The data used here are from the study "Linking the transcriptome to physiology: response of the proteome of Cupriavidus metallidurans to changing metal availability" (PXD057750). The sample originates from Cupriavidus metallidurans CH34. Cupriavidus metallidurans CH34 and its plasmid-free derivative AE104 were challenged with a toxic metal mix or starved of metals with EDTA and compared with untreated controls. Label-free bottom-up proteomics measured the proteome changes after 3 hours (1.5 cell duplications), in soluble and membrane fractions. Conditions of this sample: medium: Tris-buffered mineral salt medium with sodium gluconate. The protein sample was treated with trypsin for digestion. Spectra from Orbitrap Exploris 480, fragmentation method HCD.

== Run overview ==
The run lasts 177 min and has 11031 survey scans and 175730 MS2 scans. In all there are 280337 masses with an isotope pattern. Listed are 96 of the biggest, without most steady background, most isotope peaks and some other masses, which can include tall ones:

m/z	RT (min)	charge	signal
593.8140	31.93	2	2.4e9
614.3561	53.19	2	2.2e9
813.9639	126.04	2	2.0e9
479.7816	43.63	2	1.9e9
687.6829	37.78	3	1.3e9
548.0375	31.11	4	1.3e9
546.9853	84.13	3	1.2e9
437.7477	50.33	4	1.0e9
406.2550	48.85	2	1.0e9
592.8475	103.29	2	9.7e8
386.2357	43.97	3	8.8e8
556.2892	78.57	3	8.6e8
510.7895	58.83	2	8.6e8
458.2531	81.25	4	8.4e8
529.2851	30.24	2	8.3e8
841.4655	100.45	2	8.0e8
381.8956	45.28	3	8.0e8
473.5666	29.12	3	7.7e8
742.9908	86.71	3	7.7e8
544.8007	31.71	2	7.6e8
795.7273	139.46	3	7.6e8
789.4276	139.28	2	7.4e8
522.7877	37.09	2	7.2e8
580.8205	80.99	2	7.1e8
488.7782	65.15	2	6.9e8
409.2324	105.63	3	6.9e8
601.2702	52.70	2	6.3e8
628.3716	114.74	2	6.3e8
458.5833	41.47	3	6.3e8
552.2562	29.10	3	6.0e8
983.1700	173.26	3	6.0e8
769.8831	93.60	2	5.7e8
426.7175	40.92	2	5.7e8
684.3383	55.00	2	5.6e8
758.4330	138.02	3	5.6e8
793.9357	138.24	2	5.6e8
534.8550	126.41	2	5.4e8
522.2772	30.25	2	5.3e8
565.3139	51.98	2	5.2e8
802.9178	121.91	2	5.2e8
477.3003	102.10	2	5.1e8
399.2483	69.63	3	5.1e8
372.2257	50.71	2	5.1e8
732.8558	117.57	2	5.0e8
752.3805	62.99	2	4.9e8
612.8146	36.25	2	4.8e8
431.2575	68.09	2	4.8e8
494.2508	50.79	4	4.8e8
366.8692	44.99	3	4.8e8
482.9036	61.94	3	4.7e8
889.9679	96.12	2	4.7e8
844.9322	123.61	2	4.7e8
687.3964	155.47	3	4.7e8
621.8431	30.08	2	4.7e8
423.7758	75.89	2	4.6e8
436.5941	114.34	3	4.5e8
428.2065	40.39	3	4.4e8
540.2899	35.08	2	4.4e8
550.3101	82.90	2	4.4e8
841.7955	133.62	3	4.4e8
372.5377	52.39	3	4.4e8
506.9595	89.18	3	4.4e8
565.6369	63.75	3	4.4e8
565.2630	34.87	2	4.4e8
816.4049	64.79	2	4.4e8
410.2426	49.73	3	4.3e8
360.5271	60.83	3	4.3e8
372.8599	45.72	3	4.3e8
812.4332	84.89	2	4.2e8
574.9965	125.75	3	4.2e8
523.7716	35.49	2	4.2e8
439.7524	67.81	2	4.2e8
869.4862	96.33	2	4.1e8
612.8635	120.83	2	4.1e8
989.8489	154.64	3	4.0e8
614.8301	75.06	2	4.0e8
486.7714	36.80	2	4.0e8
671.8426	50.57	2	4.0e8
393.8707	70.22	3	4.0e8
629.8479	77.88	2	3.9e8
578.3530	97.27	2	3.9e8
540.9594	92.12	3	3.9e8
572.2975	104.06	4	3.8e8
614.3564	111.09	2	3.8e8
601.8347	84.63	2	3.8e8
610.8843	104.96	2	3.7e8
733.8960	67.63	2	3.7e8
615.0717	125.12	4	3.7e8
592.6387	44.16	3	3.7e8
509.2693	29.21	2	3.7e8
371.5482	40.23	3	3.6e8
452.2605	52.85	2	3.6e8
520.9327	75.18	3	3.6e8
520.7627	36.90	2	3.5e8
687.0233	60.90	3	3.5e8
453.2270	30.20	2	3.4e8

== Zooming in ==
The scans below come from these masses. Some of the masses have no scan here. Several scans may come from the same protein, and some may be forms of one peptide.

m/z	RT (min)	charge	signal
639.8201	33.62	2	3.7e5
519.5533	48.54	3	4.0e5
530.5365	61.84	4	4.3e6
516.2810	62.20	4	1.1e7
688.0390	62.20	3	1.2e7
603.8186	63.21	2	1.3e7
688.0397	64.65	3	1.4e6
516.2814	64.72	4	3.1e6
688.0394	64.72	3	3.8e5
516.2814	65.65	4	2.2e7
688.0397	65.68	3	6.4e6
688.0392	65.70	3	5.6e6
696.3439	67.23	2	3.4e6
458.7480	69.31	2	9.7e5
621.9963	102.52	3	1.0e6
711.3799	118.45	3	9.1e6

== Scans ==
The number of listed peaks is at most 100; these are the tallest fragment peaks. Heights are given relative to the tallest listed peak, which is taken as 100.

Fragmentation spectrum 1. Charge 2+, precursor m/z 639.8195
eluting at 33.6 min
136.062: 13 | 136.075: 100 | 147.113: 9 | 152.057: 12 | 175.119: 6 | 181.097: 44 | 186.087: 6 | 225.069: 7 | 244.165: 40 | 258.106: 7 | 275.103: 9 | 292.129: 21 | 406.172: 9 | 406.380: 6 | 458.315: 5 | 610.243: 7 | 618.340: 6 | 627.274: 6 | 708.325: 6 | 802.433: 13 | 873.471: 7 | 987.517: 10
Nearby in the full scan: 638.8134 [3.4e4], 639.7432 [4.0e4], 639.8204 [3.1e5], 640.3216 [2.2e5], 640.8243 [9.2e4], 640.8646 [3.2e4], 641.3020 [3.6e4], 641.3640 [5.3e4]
Peptide: YQNADGSVTVPK (prob. 90%)
From: Serine--tRNA ligase (serS, Q1LQJ5)
Identified fragments: 147.113 y1, 244.165 y2, 802.433 y8, 873.471 y9, 987.517 y10, 292.129 b2, 406.172 b3, 275.103 b2-NH3, 186.087 int. NA, 136.075 Y immonium

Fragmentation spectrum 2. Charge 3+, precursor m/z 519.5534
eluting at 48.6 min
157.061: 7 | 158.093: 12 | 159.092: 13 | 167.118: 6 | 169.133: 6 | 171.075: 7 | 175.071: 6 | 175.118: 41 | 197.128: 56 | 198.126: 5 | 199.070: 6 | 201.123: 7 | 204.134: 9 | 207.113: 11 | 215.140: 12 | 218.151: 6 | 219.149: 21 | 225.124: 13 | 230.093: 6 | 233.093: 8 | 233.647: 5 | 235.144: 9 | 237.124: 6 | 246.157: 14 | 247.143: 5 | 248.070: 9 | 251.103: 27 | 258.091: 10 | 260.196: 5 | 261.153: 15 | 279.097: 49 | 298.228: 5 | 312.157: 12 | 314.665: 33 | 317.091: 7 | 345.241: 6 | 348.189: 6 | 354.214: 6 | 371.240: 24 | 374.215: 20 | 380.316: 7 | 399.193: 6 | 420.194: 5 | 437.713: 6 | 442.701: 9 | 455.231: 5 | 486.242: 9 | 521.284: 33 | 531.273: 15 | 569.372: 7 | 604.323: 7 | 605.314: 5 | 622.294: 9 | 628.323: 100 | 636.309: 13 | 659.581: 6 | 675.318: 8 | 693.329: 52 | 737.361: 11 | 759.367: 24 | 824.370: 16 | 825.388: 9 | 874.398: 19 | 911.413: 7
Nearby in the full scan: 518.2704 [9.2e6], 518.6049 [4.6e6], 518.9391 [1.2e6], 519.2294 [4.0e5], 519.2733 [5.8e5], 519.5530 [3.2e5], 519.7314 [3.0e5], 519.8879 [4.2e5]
Peptide: (pyro)-EISSC(cam)SSMGDFQAR (prob. 65%)
From: Serine--tRNA ligase (serS, Q1LQJ5), if the peptide is right
Identified fragments: 175.118 y1, 246.157 y2, 374.215 y3, 521.284 y4, 636.309 y5, 693.329 y6, 824.370 y7, 911.413 y8, 225.124 b2, 312.157 b3, 399.193 b4, 158.093 y1-NH3, 675.318 y6-H2O, 207.113 b2-H2O, 197.128 a2

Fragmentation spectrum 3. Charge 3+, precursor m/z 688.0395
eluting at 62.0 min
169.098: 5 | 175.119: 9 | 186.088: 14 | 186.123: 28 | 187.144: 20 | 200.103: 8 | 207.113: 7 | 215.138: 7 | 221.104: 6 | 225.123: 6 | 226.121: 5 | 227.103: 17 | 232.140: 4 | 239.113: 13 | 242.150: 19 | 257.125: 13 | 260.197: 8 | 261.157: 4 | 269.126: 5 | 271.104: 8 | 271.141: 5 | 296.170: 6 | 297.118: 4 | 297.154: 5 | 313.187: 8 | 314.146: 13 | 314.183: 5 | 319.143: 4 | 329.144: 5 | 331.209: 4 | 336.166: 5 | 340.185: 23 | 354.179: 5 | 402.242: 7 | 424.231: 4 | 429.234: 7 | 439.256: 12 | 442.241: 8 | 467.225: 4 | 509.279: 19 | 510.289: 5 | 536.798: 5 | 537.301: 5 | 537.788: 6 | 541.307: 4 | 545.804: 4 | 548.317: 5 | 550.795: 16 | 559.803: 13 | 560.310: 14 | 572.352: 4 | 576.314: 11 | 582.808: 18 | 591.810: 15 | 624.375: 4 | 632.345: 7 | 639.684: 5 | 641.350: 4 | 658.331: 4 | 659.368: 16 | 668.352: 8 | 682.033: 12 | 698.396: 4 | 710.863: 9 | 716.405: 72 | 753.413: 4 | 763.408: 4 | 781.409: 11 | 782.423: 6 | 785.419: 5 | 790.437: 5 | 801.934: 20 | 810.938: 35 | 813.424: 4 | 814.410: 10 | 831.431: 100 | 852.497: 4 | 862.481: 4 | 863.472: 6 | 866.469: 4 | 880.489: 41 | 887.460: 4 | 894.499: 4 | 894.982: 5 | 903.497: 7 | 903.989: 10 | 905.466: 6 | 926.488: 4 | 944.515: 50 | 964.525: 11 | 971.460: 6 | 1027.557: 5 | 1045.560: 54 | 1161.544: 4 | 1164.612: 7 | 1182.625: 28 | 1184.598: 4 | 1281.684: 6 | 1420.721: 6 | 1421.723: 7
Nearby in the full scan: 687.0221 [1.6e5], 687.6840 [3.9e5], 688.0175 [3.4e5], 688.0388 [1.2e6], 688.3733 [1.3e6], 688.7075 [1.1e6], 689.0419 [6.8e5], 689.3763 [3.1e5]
Peptide: AGQGKPELVHTLN(deam)GSGLAVGR (prob. 99%)
From: Serine--tRNA ligase (serS, Q1LQJ5)
Identified fragments: 175.119 y1, 232.140 y2, 331.209 y3, 402.242 y4, 572.352 y6, 716.405 y8, 831.431 y9, 944.515 y10, 1045.560 y11, 1182.625 y12, 591.810 y12++, 1281.684 y13, 641.350 y13++, 810.938 y16++, 903.497 y18++, 257.125 b3, 314.146 b4, 442.241 b5, 880.489 b9, 509.279 b10++, 559.803 b11++, 314.183 y3-NH3, 698.396 y8-H2O, 813.424 y9-H2O, 814.410 y9-NH3, 1027.557 y11-H2O, 1164.612 y12-H2O, 582.808 y12-H2O++, 632.345 y13-H2O++, 753.413 y15-H2O++, 801.934 y16-H2O++, 894.499 y18-H2O++, 894.982 y18-NH3++, 239.113 b3-H2O, 297.118 b4-NH3, 424.231 b5-H2O, 763.408 b8-H2O, 862.481 b9-H2O, 550.795 b11-H2O++, 852.497 a9, 682.033 p-H2O+++, 186.088 int. GQ, 186.123 int. GK, 187.144 int. TL-CO, 215.138 int. TL, 227.103 int. PE, 242.150 int. GLA, 340.185 int. PEL, 439.256 int. PELV, 467.225 int. HTLN(deam), 576.314 int. PELVH

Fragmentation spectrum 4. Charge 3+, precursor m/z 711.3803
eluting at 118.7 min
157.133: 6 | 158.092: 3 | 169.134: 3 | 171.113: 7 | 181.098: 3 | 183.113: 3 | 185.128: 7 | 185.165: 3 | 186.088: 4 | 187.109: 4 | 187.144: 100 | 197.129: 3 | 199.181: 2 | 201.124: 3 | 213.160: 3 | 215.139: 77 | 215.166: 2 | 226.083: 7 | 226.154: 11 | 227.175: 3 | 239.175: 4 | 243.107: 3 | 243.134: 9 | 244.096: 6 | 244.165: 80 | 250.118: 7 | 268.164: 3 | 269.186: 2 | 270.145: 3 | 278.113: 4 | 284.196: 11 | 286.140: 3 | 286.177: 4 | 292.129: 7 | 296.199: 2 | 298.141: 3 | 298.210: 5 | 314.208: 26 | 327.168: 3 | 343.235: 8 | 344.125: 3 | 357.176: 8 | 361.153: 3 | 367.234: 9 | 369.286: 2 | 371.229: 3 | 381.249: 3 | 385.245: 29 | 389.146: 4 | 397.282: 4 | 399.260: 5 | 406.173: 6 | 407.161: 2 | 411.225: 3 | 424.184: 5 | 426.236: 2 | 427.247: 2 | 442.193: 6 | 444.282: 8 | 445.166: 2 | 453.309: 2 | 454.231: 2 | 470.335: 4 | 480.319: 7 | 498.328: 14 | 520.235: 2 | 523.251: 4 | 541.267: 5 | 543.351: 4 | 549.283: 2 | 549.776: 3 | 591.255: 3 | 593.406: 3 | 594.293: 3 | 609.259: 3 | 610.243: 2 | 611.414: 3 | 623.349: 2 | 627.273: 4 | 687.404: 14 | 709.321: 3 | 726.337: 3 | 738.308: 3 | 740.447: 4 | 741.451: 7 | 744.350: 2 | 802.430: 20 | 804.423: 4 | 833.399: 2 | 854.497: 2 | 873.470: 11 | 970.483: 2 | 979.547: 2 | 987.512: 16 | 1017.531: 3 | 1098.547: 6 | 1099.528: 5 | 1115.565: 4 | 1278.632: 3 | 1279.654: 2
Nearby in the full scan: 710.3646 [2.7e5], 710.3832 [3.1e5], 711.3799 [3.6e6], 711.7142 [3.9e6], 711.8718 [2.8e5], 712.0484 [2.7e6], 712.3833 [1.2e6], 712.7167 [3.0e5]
Compared with scan 1, this peptide measures about 853.49 Da heavier. The peaks in common include scan 1's y2, y8, y9 and y10.
Peptide: TLVAILENYQNADGSVTVPK (prob. 99%)
From: Serine--tRNA ligase (serS, Q1LQJ5)
Identified fragments: 244.165 y2, 343.235 y3, 444.282 y4, 543.351 y5, 687.404 y7, 802.430 y8, 873.470 y9, 987.512 y10, 1115.565 y11, 1278.632 y12, 215.139 b2, 314.208 b3, 385.245 b4, 498.328 b5, 611.414 b6, 854.497 b8, 226.154 y2-H2O, 970.483 y10-NH3, 1098.547 y11-NH3, 549.283 y11-H2O++, 549.776 y11-NH3++, 197.129 b2-H2O, 296.199 b3-H2O, 367.234 b4-H2O, 480.319 b5-H2O, 593.406 b6-H2O, 187.144 a2, 470.335 a5, 157.133 int. AI-CO, 158.092 int. NA-CO, 171.113 int. VA, 183.113 int. VT-H2O, 185.128 int. AI, 185.165 int. LV-CO, 186.088 int. NA, 187.109 int. SV, 199.181 int. IL-CO, 201.124 int. VT, 213.160 int. LV, 227.175 int. IL, 243.107 int. QN, 243.134 int. LE, 250.118 int. NY-CO, 278.113 int. NY, 284.196 int. LVA, 292.129 int. YQ, 357.176 int. LEN, 397.282 int. LVAI, 406.173 int. NYQ

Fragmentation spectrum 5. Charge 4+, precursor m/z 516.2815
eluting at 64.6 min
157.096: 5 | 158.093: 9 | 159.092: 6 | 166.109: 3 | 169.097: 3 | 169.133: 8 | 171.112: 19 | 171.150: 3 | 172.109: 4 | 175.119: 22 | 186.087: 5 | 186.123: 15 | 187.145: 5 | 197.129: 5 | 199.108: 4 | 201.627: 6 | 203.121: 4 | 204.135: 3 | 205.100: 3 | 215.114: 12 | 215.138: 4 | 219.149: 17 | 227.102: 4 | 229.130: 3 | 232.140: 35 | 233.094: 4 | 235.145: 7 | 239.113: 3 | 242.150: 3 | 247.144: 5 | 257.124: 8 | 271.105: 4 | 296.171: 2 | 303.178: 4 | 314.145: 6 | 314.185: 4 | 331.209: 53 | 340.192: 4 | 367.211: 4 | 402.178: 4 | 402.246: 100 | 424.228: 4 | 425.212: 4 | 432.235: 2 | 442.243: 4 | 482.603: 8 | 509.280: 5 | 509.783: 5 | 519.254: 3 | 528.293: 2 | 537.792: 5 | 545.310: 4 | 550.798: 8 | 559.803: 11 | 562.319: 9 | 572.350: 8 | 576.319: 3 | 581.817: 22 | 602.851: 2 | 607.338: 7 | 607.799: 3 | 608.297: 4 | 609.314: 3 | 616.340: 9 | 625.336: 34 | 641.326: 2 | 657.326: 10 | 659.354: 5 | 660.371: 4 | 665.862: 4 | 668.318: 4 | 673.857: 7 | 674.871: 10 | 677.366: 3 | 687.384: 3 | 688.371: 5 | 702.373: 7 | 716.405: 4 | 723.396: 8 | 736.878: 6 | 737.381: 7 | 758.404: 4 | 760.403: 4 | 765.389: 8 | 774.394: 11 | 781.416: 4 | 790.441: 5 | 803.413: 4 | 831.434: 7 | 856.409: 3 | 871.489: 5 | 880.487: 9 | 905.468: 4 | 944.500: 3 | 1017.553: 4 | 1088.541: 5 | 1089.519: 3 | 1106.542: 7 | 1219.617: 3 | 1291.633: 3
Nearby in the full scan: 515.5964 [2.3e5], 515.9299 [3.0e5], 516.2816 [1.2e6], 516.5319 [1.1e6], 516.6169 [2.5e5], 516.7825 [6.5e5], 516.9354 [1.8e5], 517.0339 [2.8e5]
The same neutral mass as scan 3, in a different charge state, but 3 min later. Shared peaks include that scan's b11++, y1, y2, y3, y4, y6, y8 and y9.
Peptide: AGQGKPELVHTLN(deam)GSGLAVGR (prob. 99%)
From: Serine--tRNA ligase (serS, Q1LQJ5)
Identified fragments: 175.119 y1, 232.140 y2, 331.209 y3, 166.109 y3++, 402.246 y4, 201.627 y4++, 572.350 y6, 716.405 y8, 831.434 y9, 257.124 b3, 314.145 b4, 442.243 b5, 781.416 b8, 880.487 b9, 1017.553 b10, 509.280 b10++, 559.803 b11++, 616.340 b12++, 673.857 b13++, 702.373 b14++, 774.394 b16++, 158.093 y1-NH3, 215.114 y2-NH3, 314.185 y3-NH3, 239.113 b3-H2O, 424.228 b5-H2O, 425.212 b5-NH3, 432.235 b9-NH3++, 550.798 b11-H2O++, 607.338 b12-H2O++, 736.878 b15-H2O++, 737.381 b15-NH3++, 765.389 b16-H2O++, 229.130 a3, 157.096 int. VG, 171.112 int. GL, 186.087 int. GQ, 186.123 int. GK, 187.145 int. TL-CO, 197.129 int. TL-H2O, 199.108 int. PE-CO, 215.138 int. TL, 227.102 int. PE, 242.150 int. GLA, 677.366 int. PELVHT, 509.783 b10++ 13C

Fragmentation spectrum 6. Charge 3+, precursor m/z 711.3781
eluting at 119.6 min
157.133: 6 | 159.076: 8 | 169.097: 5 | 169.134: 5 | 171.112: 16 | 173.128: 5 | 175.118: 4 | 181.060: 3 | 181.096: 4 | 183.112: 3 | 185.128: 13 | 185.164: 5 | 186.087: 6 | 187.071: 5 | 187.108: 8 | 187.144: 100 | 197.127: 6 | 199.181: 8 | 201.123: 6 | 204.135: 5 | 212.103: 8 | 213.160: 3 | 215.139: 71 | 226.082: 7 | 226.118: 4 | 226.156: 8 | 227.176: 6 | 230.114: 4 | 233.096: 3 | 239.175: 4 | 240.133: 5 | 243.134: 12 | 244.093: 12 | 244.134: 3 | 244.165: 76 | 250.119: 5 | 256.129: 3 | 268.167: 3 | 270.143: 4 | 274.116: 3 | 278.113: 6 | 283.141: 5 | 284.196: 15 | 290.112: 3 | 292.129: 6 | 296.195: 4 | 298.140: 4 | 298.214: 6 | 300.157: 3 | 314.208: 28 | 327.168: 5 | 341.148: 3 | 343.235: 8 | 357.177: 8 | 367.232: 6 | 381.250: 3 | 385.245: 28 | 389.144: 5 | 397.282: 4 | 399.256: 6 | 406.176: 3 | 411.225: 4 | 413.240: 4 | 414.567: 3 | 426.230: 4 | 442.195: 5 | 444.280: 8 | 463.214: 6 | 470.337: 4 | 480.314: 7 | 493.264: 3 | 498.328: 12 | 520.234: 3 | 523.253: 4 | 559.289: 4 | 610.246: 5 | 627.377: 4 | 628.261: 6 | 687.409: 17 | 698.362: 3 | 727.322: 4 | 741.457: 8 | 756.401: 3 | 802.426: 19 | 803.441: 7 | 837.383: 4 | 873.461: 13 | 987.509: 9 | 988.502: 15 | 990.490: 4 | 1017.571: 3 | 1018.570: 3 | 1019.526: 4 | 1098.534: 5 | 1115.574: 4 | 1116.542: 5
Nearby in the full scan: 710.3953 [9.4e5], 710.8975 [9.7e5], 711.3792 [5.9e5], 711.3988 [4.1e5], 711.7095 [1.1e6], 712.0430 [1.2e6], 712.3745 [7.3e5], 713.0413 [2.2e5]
Same precursor as scan 4. Recurring here: that scan's y2, y3, y4, y7, y8, y9, y10 and y11.
Peptide: TLVAILENYQNADGSVTVPK (prob. 99%)
From: Serine--tRNA ligase (serS, Q1LQJ5)
Identified fragments: 244.165 y2, 343.235 y3, 444.280 y4, 687.409 y7, 802.426 y8, 873.461 y9, 987.509 y10, 1115.574 y11, 215.139 b2, 314.208 b3, 385.245 b4, 498.328 b5, 1017.571 b9, 226.156 y2-H2O, 1098.534 y11-NH3, 197.127 b2-H2O, 296.195 b3-H2O, 367.232 b4-H2O, 480.314 b5-H2O, 187.144 a2, 157.133 int. AI-CO, 159.076 int. AD-CO, 169.097 int. SV-H2O, 171.112 int. VA, 173.128 int. VT-CO, 183.112 int. VT-H2O, 185.128 int. AI, 185.164 int. LV-CO, 186.087 int. NA, 187.071 int. AD, 187.108 int. SV, 199.181 int. IL-CO, 201.123 int. VT, 213.160 int. LV, 226.082 int. EN-H2O, 227.176 int. IL, 243.134 int. LE, 244.093 int. EN, 250.119 int. NY-CO, 278.113 int. NY, 284.196 int. LVA, 292.129 int. YQ, 298.214 int. AIL, 357.177 int. LEN, 397.282 int. LVAI, 1018.570 b9 13C

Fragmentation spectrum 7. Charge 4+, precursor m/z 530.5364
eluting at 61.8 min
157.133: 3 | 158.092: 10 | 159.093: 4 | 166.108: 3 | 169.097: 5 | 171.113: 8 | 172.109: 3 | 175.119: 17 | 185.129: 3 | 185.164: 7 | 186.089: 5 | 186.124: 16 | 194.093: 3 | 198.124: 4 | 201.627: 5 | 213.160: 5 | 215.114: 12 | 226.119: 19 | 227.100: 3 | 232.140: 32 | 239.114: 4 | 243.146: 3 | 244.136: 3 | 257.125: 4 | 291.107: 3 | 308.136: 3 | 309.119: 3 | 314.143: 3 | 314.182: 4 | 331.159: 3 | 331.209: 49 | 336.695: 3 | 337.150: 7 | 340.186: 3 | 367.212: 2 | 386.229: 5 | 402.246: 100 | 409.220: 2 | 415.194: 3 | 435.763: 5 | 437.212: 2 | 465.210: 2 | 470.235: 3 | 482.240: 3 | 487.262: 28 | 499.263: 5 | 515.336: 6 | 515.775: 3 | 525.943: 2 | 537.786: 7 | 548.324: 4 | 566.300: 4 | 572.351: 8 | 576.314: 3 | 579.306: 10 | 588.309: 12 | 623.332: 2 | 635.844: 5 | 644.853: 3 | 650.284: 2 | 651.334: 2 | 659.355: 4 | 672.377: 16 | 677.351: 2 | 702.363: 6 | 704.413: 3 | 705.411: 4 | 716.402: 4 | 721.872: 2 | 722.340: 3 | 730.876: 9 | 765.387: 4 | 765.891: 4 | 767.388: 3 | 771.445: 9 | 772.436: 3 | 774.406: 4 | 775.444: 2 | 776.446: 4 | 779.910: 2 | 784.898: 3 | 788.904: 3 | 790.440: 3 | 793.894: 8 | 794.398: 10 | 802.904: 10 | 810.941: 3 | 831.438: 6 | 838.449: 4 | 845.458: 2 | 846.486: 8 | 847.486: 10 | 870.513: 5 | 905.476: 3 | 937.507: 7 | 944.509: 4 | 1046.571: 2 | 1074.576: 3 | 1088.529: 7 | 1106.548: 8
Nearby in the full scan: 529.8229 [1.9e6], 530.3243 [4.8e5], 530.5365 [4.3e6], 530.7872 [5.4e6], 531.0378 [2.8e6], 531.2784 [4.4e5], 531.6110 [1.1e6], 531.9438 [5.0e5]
Compared with scan 5, this peptide measures about 57.02 Da heavier. The peaks in common include that scan's y1, y2, y3, y3++, y4, y4++, y6 and y8. Shifted by that mass, divided by the ion's charge: scan 5's b13++ to 702.363, b14++ to 730.876, b16++ to 802.904.
Peptide: AGQGK(cm)PELVHTLNGSGLAVGR (prob. 65%)
From: Serine--tRNA ligase (serS, Q1LQJ5), if the peptide is right
Identified fragments: 175.119 y1, 232.140 y2, 331.209 y3, 166.108 y3++, 402.246 y4, 201.627 y4++, 515.336 y5, 572.351 y6, 716.402 y8, 257.125 b3, 314.143 b4, 702.363 b13++, 730.876 b14++, 774.406 b15++, 802.904 b16++, 944.509 b19++, 158.092 y1-NH3, 215.114 y2-NH3, 314.182 y3-NH3, 239.114 b3-H2O, 482.240 b5-H2O, 721.872 b14-H2O++, 765.387 b15-H2O++, 765.891 b15-NH3++, 793.894 b16-H2O++, 794.398 b16-NH3++, 157.133 int. LA-CO, 171.113 int. GL, 185.129 int. LA, 185.164 int. LV-CO, 186.089 int. GQ, 213.160 int. LV, 227.100 int. PE, 340.186 int. PEL, 576.314 int. PELVH

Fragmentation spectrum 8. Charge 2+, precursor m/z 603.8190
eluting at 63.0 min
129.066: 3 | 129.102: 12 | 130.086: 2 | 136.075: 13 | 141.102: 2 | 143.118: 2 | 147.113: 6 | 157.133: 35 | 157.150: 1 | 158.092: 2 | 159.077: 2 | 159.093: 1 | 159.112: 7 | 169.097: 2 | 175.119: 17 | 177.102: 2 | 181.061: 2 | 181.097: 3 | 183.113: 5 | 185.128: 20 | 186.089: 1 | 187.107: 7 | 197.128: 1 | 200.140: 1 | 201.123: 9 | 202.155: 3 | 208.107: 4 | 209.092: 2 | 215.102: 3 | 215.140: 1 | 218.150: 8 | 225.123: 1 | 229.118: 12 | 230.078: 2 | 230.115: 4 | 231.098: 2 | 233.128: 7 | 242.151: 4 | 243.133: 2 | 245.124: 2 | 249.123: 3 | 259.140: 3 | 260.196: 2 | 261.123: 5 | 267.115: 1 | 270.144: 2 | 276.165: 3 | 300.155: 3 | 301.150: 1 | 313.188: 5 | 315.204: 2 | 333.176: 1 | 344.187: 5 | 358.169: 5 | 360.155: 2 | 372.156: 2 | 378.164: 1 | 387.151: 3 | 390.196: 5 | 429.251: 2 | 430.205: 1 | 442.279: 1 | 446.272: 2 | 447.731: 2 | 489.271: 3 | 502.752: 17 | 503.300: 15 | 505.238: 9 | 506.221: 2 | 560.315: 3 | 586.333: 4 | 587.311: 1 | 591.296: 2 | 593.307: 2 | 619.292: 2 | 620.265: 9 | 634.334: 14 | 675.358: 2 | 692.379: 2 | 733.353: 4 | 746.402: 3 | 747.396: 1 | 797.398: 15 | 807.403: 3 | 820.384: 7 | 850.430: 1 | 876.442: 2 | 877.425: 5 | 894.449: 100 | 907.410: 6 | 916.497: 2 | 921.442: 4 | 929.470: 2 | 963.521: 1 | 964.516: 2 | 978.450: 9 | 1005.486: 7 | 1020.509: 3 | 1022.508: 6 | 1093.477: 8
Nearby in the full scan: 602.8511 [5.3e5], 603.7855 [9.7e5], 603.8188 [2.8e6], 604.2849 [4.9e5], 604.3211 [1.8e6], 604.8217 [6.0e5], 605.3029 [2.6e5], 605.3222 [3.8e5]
Peptide: ALQPYMGGITR (prob. 99%)
From: Serine--tRNA ligase (serS, Q1LQJ5)
Identified fragments: 175.119 y1, 276.165 y2, 446.272 y4, 634.334 y6, 797.398 y7, 894.449 y8, 447.731 y8++, 1022.508 y9, 185.128 b2, 313.188 b3, 158.092 y1-NH3, 259.140 y2-NH3, 390.196 y7-H2O++, 876.442 y8-H2O, 877.425 y8-NH3, 1005.486 y9-NH3, 502.752 y9-H2O++, 157.133 a2, 197.128 int. IT-H2O, 215.140 int. IT, 233.128 int. PY-CO, 242.151 int. LQ, 261.123 int. PY, 619.292 int. PYMGGI, 136.075 Y immonium

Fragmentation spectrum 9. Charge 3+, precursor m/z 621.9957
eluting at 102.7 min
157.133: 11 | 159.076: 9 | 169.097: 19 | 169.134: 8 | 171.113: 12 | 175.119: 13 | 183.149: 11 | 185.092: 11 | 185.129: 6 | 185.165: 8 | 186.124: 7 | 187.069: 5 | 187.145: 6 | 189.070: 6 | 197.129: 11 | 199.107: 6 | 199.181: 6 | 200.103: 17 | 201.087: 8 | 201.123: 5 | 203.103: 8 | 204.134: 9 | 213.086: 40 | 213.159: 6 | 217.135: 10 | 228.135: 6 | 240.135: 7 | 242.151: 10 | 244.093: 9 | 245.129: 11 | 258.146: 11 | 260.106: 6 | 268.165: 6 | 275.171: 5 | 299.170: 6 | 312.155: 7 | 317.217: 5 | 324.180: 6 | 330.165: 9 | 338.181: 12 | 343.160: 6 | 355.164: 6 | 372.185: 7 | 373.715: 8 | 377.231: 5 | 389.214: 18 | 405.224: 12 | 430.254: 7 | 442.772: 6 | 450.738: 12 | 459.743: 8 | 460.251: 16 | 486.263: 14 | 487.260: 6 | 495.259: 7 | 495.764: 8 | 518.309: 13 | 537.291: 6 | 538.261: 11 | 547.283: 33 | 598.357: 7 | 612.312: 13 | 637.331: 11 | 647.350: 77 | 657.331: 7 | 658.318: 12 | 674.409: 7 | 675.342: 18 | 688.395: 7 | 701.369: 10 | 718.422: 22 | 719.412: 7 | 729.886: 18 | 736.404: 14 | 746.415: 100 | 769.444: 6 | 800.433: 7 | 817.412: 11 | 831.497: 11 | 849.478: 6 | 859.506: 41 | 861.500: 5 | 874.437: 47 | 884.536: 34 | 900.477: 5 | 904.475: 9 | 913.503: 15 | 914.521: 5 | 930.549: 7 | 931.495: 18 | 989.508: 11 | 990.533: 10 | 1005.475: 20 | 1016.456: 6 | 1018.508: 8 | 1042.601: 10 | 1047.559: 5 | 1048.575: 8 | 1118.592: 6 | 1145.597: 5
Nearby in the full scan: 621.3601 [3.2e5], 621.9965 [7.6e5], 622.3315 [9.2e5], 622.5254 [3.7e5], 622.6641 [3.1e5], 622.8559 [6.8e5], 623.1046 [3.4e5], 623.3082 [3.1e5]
Peptide: HGPILEVIMGAAQSANQK (prob. 99%)
From: Enoyl-CoA hydratase (ECH) (Rmet_0080, Q1LSB0)
Identified fragments: 275.171 y2, 389.214 y3, 460.251 y4, 547.283 y5, 675.342 y6, 817.412 y8, 874.437 y9, 1005.475 y10, 405.224 b4, 518.309 b5, 647.350 b6, 324.180 b6++, 746.415 b7, 373.715 b7++, 859.506 b8, 430.254 b8++, 990.533 b9, 1047.559 b10, 1118.592 b11, 258.146 y2-NH3, 372.185 y3-NH3, 657.331 y6-H2O, 658.318 y6-NH3, 377.231 a4, 718.422 a7, 159.076 int. SA, 185.165 int. VI-CO, 189.070 int. MG, 200.103 int. AQ, 213.159 int. VI, 217.135 int. IM-CO, 245.129 int. IM, 260.106 int. MGA, 268.165 int. GPI

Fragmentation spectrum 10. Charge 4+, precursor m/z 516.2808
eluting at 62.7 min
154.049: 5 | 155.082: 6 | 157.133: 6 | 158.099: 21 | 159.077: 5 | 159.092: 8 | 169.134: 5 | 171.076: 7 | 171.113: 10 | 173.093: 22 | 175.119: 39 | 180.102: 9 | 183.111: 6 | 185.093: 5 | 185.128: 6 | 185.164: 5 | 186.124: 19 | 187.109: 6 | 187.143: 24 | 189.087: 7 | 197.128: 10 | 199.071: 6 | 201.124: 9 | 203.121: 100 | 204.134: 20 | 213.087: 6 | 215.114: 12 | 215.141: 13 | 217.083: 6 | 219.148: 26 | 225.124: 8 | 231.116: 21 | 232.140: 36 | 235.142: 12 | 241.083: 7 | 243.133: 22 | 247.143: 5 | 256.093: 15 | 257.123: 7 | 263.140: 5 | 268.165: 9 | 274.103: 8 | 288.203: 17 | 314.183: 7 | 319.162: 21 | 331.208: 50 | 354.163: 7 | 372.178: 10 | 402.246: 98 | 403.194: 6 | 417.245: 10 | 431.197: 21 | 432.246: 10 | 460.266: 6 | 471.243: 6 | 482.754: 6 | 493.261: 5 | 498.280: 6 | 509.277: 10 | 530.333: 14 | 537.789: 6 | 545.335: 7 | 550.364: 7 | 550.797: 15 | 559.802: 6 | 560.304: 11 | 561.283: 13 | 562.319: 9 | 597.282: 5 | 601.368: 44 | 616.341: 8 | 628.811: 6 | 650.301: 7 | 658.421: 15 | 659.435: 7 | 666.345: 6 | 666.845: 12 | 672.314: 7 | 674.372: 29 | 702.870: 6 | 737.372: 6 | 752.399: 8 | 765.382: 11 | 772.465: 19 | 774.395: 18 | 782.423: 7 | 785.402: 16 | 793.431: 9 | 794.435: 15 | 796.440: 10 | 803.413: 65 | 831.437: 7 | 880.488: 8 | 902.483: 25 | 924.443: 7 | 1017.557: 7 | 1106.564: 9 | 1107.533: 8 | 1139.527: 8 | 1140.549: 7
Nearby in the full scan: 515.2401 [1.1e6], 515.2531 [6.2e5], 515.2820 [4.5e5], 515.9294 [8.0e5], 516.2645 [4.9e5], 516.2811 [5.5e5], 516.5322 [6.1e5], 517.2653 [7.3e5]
The same neutral mass as scan 3, at another charge. The peaks in common include scan 3's b9, b10++, b11++, y1, y2, y3, y4 and y9.
Peptide: AGQGKPELVHTLN(deam)GSGLAVGR (prob. 85%)
From: Serine--tRNA ligase (serS, Q1LQJ5)
Identified fragments: 175.119 y1, 232.140 y2, 331.208 y3, 402.246 y4, 831.437 y9, 257.123 b3, 880.488 b9, 1017.557 b10, 509.277 b10++, 559.802 b11++, 616.341 b12++, 774.395 b16++, 215.114 y2-NH3, 314.183 y3-NH3, 550.797 b11-H2O++, 737.372 b15-NH3++, 765.382 b16-H2O++

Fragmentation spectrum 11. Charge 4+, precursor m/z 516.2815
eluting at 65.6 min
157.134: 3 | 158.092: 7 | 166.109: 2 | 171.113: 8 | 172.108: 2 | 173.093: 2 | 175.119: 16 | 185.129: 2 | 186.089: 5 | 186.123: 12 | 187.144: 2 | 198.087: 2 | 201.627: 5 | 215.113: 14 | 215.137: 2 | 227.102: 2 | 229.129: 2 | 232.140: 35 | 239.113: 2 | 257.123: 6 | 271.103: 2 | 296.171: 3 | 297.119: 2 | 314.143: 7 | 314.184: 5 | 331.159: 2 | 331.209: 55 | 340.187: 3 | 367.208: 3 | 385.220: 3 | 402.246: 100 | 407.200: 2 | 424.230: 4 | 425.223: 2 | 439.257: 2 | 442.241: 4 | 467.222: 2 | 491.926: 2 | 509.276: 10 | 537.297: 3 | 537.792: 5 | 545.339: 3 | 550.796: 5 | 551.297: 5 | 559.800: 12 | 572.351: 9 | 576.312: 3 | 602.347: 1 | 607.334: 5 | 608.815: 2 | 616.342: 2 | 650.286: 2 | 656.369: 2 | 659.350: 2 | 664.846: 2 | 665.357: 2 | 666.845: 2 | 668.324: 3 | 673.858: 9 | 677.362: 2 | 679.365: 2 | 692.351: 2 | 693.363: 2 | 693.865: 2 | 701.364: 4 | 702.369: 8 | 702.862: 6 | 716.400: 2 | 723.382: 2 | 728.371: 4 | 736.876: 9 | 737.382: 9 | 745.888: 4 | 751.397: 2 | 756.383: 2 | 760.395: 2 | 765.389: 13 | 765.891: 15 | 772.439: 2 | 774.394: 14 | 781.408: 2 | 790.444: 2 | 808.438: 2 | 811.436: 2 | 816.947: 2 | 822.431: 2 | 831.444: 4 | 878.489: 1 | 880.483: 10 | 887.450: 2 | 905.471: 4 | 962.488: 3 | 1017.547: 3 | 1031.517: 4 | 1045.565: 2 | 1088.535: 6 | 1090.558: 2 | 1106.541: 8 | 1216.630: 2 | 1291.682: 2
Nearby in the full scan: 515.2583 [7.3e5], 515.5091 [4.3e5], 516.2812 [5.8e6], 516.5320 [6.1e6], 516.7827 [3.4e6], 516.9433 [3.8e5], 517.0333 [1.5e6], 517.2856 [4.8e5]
Same precursor as scan 5. Shared peaks include that scan's y1, y2, y3, y3++, y4, y4++, y6 and y8.
Peptide: AGQGKPELVHTLN(deam)GSGLAVGR (prob. 99%)
From: Serine--tRNA ligase (serS, Q1LQJ5)
Identified fragments: 175.119 y1, 232.140 y2, 331.209 y3, 166.109 y3++, 402.246 y4, 201.627 y4++, 572.351 y6, 716.400 y8, 1045.565 y11, 257.123 b3, 314.143 b4, 442.241 b5, 880.483 b9, 1017.547 b10, 509.276 b10++, 559.800 b11++, 616.342 b12++, 673.858 b13++, 702.369 b14++, 745.888 b15++, 774.394 b16++, 158.092 y1-NH3, 215.113 y2-NH3, 314.184 y3-NH3, 385.220 y4-NH3, 239.113 b3-H2O, 297.119 b4-NH3, 424.230 b5-H2O, 550.796 b11-H2O++, 607.334 b12-H2O++, 664.846 b13-H2O++, 693.363 b14-H2O++, 736.876 b15-H2O++, 765.389 b16-H2O++, 822.431 b17-NH3++, 229.129 a3, 157.134 int. LA-CO, 171.113 int. GL, 185.129 int. LA, 186.089 int. GQ, 186.123 int. GK, 187.144 int. TL-CO, 215.137 int. TL, 227.102 int. PE, 340.187 int. PEL, 439.257 int. PELV, 467.222 int. HTLN(deam), 576.312 int. PELVH, 677.362 int. PELVHT, 551.297 b11-H2O++ 13C, 693.865 b14-H2O++ 13C, 737.382 b15-H2O++ 13C, 765.891 b16-H2O++ 13C

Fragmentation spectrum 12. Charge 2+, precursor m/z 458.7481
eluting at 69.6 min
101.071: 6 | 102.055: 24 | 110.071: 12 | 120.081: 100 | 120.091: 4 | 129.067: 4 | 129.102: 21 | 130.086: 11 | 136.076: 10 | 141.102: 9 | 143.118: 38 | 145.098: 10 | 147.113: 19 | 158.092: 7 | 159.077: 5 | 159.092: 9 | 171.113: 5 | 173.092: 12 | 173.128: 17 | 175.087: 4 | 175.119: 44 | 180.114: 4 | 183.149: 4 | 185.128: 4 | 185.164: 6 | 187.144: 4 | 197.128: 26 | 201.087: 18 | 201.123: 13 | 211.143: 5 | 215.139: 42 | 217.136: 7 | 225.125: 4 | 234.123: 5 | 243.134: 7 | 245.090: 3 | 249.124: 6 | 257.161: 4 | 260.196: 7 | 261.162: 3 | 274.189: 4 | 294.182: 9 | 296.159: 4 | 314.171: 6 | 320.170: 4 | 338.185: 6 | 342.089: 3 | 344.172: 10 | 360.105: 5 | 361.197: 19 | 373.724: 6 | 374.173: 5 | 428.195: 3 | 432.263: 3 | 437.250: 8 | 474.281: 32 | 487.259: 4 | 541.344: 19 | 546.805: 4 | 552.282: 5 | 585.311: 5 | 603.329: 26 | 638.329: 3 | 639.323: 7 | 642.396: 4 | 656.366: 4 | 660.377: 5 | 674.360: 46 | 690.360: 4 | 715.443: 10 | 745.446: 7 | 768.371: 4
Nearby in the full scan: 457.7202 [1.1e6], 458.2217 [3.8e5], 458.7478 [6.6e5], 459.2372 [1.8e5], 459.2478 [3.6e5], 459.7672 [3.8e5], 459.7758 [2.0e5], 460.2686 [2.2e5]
Peptide: ELAEIWR (prob. 99%)
From: Enoyl-CoA hydratase (ECH) (Rmet_0080, Q1LSB0)
Identified fragments: 175.119 y1, 361.197 y2, 474.281 y3, 603.329 y4, 674.360 y5, 243.134 b2, 314.171 b3, 158.092 y1-NH3, 344.172 y2-NH3, 585.311 y4-H2O, 225.125 b2-H2O, 296.159 b3-H2O, 102.055 a1, 215.139 a2, 159.092 W immonium

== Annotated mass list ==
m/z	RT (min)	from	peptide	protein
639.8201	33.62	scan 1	YQNADGSVTVPK	serS
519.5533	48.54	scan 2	(pyro)-EISSC(cam)SSMGDFQAR (uncertain)	serS, if the peptide is right
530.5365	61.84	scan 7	AGQGK(cm)PELVHTLNGSGLAVGR (uncertain)	serS, if the peptide is right
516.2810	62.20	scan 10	AGQGKPELVHTLN(deam)GSGLAVGR	serS
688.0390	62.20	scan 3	AGQGKPELVHTLN(deam)GSGLAVGR	serS
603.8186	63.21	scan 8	ALQPYMGGITR	serS
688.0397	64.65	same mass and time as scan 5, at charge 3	AGQGKPELVHTLN(deam)GSGLAVGR	serS
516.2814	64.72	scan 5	AGQGKPELVHTLN(deam)GSGLAVGR	serS
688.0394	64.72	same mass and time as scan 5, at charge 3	AGQGKPELVHTLN(deam)GSGLAVGR	serS
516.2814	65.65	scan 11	AGQGKPELVHTLN(deam)GSGLAVGR	serS
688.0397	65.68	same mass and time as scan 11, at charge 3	AGQGKPELVHTLN(deam)GSGLAVGR	serS
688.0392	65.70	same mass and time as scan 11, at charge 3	AGQGKPELVHTLN(deam)GSGLAVGR	serS
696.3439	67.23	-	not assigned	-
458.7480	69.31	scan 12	ELAEIWR	Enoyl-CoA hydratase (ECH) (Q1LSB0)
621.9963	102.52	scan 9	HGPILEVIMGAAQSANQK	Enoyl-CoA hydratase (ECH) (Q1LSB0)
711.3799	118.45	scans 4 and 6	TLVAILENYQNADGSVTVPK	serS

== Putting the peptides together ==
- Scans 1, 3, 4, 5, 6, 8, 10 and 11: 4 peptides of Serine--tRNA ligase (serS, Q1LQJ5). These scans cover residues 379-430 of its 435 residues. Scans 2 and 7 may belong here too.
- Scans 9 and 12: 2 peptides of Enoyl-CoA hydratase (ECH) (Rmet_0080, Q1LSB0). These scans cover residues 24-41 and 52-58 of its 275 residues.